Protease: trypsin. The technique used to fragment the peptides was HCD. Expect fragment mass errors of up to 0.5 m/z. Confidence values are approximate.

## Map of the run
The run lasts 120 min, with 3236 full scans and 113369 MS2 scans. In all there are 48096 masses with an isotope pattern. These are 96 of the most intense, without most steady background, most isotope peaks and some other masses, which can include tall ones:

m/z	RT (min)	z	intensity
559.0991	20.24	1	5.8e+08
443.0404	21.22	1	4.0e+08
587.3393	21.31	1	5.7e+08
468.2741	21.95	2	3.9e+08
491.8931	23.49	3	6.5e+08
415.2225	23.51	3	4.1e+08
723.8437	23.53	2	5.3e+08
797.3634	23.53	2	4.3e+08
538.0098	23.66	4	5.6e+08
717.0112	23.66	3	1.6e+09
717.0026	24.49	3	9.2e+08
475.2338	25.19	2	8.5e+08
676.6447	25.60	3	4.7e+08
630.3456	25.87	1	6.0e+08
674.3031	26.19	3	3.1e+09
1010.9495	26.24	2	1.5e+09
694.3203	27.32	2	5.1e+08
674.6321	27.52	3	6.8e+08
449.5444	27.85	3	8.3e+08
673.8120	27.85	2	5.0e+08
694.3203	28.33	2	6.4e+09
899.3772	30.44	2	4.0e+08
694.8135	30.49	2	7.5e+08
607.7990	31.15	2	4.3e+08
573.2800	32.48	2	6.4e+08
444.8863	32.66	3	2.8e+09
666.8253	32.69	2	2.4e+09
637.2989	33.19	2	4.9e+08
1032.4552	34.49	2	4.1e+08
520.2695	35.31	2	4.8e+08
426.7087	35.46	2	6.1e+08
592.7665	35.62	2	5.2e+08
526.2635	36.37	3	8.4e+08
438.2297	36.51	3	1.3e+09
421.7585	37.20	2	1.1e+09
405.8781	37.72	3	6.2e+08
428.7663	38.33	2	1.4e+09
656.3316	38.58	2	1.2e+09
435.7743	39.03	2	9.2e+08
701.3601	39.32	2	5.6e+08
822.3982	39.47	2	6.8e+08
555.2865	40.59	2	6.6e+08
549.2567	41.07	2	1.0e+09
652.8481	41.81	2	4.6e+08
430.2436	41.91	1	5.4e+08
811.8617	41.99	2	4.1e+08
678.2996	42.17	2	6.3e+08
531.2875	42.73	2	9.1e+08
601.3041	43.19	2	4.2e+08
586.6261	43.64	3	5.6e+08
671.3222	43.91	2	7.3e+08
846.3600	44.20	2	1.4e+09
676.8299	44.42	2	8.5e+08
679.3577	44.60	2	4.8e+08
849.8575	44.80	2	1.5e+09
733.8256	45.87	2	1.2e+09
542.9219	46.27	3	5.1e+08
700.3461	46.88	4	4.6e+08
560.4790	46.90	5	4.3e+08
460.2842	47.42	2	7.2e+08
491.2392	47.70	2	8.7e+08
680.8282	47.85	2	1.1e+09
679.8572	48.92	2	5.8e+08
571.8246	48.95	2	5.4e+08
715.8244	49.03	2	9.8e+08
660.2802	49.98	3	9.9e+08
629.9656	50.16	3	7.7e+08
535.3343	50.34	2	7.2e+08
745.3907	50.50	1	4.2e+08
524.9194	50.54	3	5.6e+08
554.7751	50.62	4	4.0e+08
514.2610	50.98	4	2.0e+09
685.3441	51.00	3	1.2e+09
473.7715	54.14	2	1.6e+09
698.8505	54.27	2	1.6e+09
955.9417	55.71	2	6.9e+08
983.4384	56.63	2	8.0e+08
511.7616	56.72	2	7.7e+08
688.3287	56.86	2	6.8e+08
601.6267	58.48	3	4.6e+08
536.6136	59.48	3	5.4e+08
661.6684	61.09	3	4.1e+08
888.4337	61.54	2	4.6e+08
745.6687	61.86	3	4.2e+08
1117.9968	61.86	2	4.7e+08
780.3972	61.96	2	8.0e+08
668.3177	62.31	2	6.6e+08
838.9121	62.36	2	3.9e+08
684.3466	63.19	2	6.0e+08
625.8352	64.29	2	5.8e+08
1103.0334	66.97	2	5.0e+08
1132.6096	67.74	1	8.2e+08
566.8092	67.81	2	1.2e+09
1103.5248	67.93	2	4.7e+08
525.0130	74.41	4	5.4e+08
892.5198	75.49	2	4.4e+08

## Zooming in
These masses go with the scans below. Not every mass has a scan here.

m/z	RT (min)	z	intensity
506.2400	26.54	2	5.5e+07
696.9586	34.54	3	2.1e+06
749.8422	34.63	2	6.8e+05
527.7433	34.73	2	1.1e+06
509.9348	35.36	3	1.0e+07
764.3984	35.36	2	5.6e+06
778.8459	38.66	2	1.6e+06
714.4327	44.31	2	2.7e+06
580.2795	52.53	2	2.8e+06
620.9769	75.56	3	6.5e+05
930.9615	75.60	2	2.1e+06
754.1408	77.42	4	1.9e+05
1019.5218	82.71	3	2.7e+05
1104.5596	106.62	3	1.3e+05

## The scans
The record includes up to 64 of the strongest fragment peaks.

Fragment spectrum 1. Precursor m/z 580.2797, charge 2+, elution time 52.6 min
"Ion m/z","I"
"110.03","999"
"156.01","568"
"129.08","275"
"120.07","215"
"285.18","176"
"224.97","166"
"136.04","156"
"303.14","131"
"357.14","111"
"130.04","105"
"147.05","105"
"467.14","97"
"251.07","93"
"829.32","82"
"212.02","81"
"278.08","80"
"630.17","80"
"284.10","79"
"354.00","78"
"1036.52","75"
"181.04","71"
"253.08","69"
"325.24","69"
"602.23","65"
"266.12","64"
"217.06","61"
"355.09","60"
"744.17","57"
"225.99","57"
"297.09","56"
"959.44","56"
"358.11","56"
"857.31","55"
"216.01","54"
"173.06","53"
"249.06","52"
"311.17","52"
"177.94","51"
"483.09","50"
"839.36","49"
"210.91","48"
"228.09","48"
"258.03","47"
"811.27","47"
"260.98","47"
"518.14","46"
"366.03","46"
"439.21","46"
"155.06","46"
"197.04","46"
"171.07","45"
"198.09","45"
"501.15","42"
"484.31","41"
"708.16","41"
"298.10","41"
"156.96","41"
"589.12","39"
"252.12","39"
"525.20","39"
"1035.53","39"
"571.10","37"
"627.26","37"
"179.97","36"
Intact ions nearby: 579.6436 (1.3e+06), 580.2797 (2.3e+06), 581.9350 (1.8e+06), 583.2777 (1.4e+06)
Interpreted peaks: immonium F (120.07); immonium Y (136.04); y1 (156.01); a2 (197.04); b2 (224.97); y2-H2O (285.18); y2 (303.14); b3 (354.00); b4 (467.14); a5 (602.23); b5 (630.17); b6 (744.17); a7 (829.32); b7-H2O (839.36); b7 (857.31)
Best hit: HSELYNLFH, firm, 99%

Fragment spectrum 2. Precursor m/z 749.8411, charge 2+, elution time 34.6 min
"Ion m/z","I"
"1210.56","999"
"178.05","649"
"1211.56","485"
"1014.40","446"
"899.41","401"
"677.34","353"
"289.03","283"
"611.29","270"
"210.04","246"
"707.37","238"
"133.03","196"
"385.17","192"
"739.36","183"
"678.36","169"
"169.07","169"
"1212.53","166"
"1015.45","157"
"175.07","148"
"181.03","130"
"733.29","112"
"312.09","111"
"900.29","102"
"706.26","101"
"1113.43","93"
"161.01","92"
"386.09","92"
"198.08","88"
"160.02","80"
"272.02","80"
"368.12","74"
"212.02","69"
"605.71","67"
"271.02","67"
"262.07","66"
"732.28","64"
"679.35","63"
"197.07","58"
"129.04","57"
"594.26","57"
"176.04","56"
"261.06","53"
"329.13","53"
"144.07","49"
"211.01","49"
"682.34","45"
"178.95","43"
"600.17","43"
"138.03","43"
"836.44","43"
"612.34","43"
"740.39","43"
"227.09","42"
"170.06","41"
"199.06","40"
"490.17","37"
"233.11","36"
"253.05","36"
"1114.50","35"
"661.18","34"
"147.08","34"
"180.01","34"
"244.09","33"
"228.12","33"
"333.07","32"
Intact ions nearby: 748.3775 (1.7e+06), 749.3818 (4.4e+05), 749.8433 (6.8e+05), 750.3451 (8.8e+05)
Interpreted peaks: a1 (133.03); y1 (175.07); a2 (261.06); b2-H2O (271.02); b2-NH3 (272.02); b2 (289.03); b3-H2O (368.12); y3 (385.17); b3 (386.09); y5-NH3 (594.26); b5 (600.17); y11 2+ (605.71); y5 (611.29); y5 13C (612.34); y6 (682.34); a6 (732.28); y7 (739.36); y7 13C (740.39); y8 (899.41); y8 13C (900.29); y9 (1014.40); y9 13C (1015.45); y10 (1113.43); y11 (1210.56); y11 13C (1211.56)
Best hit: C(+57.02)QPVDC(+57.02)GAPEPIR, firm, 99%

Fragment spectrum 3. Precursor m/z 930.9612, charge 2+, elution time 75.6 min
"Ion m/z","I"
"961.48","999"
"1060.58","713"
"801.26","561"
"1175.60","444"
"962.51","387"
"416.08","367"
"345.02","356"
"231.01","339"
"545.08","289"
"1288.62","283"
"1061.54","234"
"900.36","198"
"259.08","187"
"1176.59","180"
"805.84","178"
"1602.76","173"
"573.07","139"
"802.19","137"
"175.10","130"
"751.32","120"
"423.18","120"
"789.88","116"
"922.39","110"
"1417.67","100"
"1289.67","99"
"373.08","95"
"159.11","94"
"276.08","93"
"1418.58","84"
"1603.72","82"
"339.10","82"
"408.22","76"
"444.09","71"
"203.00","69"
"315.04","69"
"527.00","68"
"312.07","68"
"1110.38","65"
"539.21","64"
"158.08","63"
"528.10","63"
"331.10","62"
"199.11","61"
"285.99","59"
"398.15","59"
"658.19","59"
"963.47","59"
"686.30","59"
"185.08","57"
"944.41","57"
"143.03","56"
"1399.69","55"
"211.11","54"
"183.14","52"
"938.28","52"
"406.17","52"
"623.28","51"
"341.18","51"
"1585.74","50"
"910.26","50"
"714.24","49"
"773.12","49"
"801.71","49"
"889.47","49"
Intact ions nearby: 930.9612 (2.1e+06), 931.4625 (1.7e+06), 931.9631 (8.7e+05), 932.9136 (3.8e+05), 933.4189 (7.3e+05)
Interpreted peaks: y1-NH3 (158.08); y1 (175.10); a2 (231.01); b2 or y2-NH3 (259.08); y2 (276.08); a3 (345.02); b3 (373.08); y3-NH3 (406.17); a4 (416.08); y3 (423.18); b4 (444.09); a5 (545.08); b5 (573.07); y5 (623.28); a6 (658.19); b6 (686.30); y6 (751.32); a7 (773.12); b7 (801.26); b8 (900.36); y8-NH3 (944.41); y8 (961.48); y8 13C (962.51); y9 (1060.58); y9 13C (1061.54); b10 (1110.38); y10 (1175.60); y10 13C (1176.59); y11 (1288.62); y11 13C (1289.67); y12-H2O (1399.69); y12 (1417.67); y12 13C (1418.58); y14 (1602.76); y14 13C (1603.72)
Best hit: M(+15.99)E(-18.01)NAELDVPIQSIFTR, good, 90%

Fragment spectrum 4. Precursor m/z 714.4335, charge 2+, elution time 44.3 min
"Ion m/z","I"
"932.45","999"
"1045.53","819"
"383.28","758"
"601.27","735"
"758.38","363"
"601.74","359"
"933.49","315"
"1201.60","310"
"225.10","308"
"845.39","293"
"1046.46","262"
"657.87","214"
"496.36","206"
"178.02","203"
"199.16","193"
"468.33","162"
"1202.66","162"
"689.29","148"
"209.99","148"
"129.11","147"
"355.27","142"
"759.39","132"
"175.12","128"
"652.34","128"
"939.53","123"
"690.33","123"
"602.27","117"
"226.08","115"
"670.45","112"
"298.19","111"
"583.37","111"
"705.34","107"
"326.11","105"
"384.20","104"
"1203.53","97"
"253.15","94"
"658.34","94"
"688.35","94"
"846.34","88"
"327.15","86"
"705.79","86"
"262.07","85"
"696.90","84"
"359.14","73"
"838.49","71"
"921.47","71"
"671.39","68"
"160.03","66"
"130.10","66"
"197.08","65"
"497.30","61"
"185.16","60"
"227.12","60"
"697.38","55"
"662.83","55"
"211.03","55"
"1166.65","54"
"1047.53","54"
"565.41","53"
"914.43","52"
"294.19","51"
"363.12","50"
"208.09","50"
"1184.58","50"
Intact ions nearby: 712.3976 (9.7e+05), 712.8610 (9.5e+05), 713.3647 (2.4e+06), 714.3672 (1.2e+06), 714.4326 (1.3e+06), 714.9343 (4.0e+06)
Interpreted peaks: y1 (175.12); a2 (199.16); b2 (227.12); a3 (355.27); b3 (383.28); b3 13C (384.20); a4 (468.33); b4 (496.36); b4 13C (497.30); y11 2+ (601.27); y12 2+ (657.87); precursor-H2O 2+ (705.34); y9-H2O (914.43); b9-H2O (921.47); y9 (932.45); y9 13C (933.49); b9 (939.53); y10 (1045.53); y10 13C (1046.46); y11-NH3 (1184.58); y11 (1201.60); y11 13C (1202.66)
Best hit: ILRLFAAGPGRTR, tentative, 60%

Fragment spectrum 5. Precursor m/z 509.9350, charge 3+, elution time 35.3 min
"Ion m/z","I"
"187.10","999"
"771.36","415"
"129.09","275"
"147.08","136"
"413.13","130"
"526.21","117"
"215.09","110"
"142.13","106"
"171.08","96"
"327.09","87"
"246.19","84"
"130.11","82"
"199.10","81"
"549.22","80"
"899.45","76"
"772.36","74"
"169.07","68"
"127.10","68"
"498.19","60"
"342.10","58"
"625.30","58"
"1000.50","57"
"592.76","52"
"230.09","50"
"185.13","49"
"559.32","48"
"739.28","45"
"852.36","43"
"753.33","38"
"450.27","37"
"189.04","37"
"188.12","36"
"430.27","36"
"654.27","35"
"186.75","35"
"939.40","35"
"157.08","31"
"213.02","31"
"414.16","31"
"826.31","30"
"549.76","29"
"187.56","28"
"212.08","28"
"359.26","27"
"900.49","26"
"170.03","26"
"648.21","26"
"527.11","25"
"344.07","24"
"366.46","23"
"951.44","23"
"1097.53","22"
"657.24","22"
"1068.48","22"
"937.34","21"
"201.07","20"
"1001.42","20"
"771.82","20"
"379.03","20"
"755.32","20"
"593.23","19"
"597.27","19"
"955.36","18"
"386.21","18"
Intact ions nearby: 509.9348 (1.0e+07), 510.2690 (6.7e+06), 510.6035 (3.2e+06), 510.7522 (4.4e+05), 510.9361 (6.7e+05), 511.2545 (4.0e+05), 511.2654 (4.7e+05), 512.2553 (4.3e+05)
Interpreted peaks: y1-H2O (129.09); y1 (147.08); a2 (187.10); b2 (215.09); y2 (246.19); b3-NH3 (327.09); b3 (344.07); y3 (359.26); b4-H2O (413.13); b4-H2O 13C (414.16); y4 (430.27); y8 2+ (450.27); y10 2+ (549.22); y5 (559.32); y11 2+ (592.76); b7-H2O (739.28); y7-H2O (753.33); y7 (771.36); y8 (899.45); y8 13C (900.49); b9-H2O (951.44); y9 (1000.50); y9 13C (1001.42); y10 (1097.53)
Best hit: DVESPTKPDEALVK, firm, 99%

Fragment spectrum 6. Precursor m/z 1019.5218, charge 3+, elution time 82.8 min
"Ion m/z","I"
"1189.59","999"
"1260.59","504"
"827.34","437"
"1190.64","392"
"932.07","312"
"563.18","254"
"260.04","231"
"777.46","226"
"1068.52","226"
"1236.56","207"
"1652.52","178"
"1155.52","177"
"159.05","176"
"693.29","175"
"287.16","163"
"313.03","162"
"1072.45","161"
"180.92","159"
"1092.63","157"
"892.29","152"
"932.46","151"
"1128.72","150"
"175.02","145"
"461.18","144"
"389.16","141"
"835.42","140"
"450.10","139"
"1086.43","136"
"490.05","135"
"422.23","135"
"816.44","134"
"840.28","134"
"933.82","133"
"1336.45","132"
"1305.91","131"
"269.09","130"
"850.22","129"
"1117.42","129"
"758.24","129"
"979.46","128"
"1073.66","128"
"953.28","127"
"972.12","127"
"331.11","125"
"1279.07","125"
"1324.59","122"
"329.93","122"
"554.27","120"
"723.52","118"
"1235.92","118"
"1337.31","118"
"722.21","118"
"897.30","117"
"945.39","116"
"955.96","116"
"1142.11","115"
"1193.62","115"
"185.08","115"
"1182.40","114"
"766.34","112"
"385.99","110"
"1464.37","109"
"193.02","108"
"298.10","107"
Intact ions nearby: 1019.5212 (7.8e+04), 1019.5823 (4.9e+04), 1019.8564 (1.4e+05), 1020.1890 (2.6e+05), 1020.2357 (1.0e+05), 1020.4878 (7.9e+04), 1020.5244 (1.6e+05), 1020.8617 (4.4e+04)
Interpreted peaks: y1 (175.02); b2 (260.04); b3-H2O (313.03); b3 (331.11); y6 2+ (389.16); y4 (563.18); y6 (777.46); b7 (827.34); y7 (892.29); y8 (979.46); b10 (1068.52); y9 (1092.63); y10 (1189.59); y10 13C (1190.64); y22 2+ (1193.62); b12 (1236.56); y11 (1260.59)
Best hit: (+43.01)-ESAQVLRPGSPASLTC(+57.02)VAPLSDVDFQLR, fair, 80%

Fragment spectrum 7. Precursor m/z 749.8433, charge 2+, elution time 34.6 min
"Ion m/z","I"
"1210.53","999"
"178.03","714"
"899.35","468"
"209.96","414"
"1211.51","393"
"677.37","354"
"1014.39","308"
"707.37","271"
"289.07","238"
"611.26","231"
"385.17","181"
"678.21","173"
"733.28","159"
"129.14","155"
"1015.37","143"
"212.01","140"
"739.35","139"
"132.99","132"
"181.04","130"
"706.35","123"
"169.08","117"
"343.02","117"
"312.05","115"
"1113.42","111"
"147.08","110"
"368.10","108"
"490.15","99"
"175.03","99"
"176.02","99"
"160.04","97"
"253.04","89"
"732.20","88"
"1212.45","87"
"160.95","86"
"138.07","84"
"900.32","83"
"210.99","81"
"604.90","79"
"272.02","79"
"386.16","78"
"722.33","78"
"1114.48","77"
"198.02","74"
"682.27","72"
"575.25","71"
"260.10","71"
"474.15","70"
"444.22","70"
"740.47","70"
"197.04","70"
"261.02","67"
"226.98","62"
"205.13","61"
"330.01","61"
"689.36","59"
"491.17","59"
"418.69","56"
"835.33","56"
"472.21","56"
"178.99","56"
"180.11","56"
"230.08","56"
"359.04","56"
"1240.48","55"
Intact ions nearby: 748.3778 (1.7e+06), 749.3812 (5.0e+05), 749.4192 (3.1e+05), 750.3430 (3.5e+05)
Same precursor as scan 2 and at about the same time. The peaks in common include that scan's y3, y5, y6, y7, y8, y9, y10 and y11.
Interpreted peaks: a1 (132.99); y1 (175.03); b2-NH3 (272.02); b2 (289.07); b3-H2O (368.10); y3 (385.17); y5 (611.26); y6 (682.27); y7-NH3 (722.33); a6 (732.20); y7 (739.35); y7 13C (740.47); y8 (899.35); y8 13C (900.32); y9 (1014.39); y9 13C (1015.37); y10 (1113.42); y11 (1210.53); y11 13C (1211.51)
Best hit: C(+57.02)QPVDC(+57.02)GAPEPIR, firm, 99%

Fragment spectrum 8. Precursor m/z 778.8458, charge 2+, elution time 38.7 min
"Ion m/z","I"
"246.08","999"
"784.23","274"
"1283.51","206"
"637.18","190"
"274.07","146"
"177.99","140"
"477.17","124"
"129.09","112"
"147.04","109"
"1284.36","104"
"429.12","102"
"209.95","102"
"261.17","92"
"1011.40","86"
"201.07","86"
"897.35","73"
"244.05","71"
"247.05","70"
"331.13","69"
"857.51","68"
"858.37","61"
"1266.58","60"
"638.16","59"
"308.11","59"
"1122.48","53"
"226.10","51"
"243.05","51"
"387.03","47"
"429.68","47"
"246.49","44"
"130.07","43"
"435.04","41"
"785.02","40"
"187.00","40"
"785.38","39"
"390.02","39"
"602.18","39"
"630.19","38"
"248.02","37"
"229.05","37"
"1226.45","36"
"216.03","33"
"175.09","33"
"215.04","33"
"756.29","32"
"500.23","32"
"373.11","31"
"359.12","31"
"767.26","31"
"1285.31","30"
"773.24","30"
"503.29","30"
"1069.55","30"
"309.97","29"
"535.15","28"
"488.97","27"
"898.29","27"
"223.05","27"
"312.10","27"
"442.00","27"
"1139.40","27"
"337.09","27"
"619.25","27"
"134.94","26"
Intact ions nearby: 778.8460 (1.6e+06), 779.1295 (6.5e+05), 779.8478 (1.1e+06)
Interpreted peaks: y1-H2O (129.09); y1 or a1 (147.04); b1 (175.09); y2-H2O (243.05); y2-NH3 (244.05); a2 (246.08); y2 (261.17); b2 (274.07); b3 (331.13); y3-NH3 (373.11); y4 (477.17); y5-H2O (619.25); y5 (637.18); y5 13C (638.16); b7-NH3 (756.29); y6-NH3 (767.26); b7 (773.24); y6 (784.23); y7 (897.35); y7 13C (898.29); y8 (1011.40); y9-NH3 (1122.48); y10 (1226.45); y11-NH3 (1266.58); y11 (1283.51); y11 13C (1284.36)
Best hit: (+43.01)-MVGSQNIFC(+57.02)SENK, good, 85%

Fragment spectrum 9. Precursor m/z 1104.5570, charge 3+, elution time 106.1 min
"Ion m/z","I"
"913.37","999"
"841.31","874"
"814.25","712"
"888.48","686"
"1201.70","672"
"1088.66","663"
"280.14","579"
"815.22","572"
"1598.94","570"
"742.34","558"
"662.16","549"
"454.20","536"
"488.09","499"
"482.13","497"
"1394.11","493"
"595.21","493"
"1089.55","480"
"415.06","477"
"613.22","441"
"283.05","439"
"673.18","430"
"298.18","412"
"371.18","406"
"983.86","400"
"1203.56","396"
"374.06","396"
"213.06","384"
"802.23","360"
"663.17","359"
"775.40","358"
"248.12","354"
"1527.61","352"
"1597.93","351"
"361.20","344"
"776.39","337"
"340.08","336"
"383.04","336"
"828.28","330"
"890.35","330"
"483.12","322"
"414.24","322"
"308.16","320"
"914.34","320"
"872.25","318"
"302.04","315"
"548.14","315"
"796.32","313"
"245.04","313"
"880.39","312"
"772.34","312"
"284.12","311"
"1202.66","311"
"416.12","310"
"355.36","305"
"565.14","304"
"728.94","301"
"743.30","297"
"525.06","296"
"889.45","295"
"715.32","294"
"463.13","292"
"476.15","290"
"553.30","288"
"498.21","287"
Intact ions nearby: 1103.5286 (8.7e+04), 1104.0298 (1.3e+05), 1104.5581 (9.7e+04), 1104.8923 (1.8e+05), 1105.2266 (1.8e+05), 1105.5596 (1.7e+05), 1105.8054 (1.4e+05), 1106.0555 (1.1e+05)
Interpreted peaks: y2 (248.12); y3 (361.20); y4 (476.15); y6 (662.16); b8 (715.32); y7 (775.40); b9-H2O (796.32); b9 (814.25); y8 (888.48); y8 13C (889.45); b10 (913.37); b10 13C (914.34); y10 (1088.66); y10 13C (1089.55); y11 (1201.70); y11 13C (1202.66); b25-H2O 2+ (1203.56); y15 (1597.93)
Best hit: AASSDPGEVVPSAC(+57.02)AADEPVTVLTVILDADLTK, good, 90%

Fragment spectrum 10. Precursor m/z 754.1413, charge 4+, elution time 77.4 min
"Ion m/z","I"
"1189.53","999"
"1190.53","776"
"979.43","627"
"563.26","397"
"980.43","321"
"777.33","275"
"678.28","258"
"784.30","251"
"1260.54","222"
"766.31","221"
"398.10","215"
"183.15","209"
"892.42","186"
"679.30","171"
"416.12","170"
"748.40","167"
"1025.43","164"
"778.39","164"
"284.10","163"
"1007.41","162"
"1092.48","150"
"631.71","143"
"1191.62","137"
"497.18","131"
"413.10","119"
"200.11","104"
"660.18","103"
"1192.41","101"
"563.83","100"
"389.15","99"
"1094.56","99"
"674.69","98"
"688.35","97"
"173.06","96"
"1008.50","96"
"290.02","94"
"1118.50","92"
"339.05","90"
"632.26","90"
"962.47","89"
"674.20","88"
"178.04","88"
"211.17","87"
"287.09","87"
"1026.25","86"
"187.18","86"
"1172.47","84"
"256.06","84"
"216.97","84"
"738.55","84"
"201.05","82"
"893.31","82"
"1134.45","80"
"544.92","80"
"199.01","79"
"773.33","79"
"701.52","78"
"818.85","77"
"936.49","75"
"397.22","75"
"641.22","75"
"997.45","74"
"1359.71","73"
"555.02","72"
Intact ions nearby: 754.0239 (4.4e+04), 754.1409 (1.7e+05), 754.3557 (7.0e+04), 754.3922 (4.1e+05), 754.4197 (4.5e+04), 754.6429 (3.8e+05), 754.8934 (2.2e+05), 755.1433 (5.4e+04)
Interpreted peaks: b2-H2O (199.01); b2 (216.97); y6 2+ (389.15); b4-H2O or y3-H2O (398.10); b4 or y3 (416.12); b5-H2O (497.18); y4 (563.26); b13 2+ (641.22); y5-H2O (660.18); y5 (678.28); b14-H2O 2+ (688.35); b15 2+ (748.40); b7-H2O (766.31); y6 (777.33); y6 13C (778.39); b7 (784.30); b16-H2O 2+ (818.85); y7 (892.42); y7 13C (893.31); y8-NH3 or y27 3+ (962.47); y8 (979.43); y8 13C (980.43); a10 (997.45); b10-H2O (1007.41); b10-H2O 13C (1008.50); b10 (1025.43); b10 13C (1026.25); y9 (1092.48); a11 (1094.56); y10-NH3 (1172.47); y10 (1189.53); y10 13C (1190.53); y11 (1260.54); y12 (1359.71)
Best hit: ESAQVLRPGSPASLTC(+57.02)VAPLSDVDFQLR, firm, 99%

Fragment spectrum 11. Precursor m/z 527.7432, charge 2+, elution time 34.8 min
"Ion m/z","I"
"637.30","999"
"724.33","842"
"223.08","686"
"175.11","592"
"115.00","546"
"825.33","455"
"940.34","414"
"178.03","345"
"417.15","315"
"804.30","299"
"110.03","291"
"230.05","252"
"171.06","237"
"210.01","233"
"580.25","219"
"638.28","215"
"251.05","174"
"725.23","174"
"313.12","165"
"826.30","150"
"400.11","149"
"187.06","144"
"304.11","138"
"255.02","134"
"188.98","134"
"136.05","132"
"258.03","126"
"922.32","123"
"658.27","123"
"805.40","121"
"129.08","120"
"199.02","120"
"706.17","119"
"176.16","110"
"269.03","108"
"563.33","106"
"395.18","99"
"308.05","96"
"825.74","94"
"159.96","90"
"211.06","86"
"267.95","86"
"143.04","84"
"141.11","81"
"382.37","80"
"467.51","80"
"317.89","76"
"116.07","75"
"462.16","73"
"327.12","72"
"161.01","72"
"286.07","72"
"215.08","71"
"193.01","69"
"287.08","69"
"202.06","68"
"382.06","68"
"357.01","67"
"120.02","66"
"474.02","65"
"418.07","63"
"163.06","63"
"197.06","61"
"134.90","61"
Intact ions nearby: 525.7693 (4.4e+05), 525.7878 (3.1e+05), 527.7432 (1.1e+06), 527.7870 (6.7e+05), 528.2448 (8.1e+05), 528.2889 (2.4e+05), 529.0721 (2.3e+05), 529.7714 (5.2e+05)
Interpreted peaks: b1 (115.00); immonium Y (136.05); y1 (175.11); a2 (202.06); b2 (230.05); y2-H2O (286.07); y2 (304.11); b3-H2O (313.12); b4-H2O (400.11); y3 (417.15); b4 (418.07); y4 (580.25); y5 (637.30); y6 (724.33); y6 13C (725.23); y7 (825.33); y8 (940.34)
Best hit: (+43.01)-ADTSGYLER, good, 90%

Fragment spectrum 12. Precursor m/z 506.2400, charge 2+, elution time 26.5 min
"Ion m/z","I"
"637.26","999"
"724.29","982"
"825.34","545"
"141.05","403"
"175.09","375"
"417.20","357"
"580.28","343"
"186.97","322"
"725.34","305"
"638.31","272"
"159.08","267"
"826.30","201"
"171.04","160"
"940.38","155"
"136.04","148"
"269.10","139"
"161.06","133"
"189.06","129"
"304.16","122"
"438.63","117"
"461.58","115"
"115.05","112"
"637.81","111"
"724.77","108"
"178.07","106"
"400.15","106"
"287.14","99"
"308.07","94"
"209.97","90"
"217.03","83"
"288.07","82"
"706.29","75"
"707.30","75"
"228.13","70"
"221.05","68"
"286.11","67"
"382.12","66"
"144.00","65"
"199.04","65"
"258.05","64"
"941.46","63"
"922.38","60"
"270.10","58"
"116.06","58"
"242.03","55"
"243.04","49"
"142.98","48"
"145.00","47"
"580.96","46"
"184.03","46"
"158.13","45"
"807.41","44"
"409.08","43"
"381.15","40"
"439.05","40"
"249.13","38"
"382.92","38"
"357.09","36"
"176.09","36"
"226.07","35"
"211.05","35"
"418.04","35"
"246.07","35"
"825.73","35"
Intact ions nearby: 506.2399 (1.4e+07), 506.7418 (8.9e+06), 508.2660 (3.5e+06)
Against scan 11, the neutral mass is about 43.01 Da lighter. Shared peaks include that scan's y1, y2, y3, y4, y5, y6, y7 and y8. Shifted by that mass: scan 11's b2 to 186.97.
Interpreted peaks: immonium Y (136.04); y1-NH3 (158.13); a2 (159.08); y1 (175.09); b2 (186.97); y2-H2O (286.11); y2-NH3 (287.14); b3 (288.07); y2 (304.16); b4-H2O (357.09); y3-NH3 (400.15); y3 (417.20); y3 13C (418.04); y4 (580.28); y5 (637.26); y6-H2O (706.29); y6 (724.29); y7-H2O (807.41); y7 (825.34); y8-H2O (922.38); y8 (940.38); y8 13C (941.46)
Best hit: ADTSGYLER, firm, 99%

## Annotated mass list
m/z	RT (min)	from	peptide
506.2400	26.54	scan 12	ADTSGYLER
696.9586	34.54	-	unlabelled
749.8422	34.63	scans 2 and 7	C(+57.02)QPVDC(+57.02)GAPEPIR
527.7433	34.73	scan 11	(+43.01)-ADTSGYLER
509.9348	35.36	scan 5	DVESPTKPDEALVK
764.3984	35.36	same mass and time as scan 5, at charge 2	DVESPTKPDEALVK
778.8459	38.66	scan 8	(+43.01)-MVGSQNIFC(+57.02)SENK
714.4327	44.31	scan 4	ILRLFAAGPGRTR (uncertain)
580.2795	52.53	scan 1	HSELYNLFH
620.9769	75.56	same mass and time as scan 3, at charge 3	M(+15.99)E(-18.01)NAELDVPIQSIFTR
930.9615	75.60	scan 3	M(+15.99)E(-18.01)NAELDVPIQSIFTR
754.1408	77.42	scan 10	ESAQVLRPGSPASLTC(+57.02)VAPLSDVDFQLR
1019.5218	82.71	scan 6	(+43.01)-ESAQVLRPGSPASLTC(+57.02)VAPLSDVDFQLR (uncertain)
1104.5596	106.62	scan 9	AASSDPGEVVPSAC(+57.02)AADEPVTVLTVILDADLTK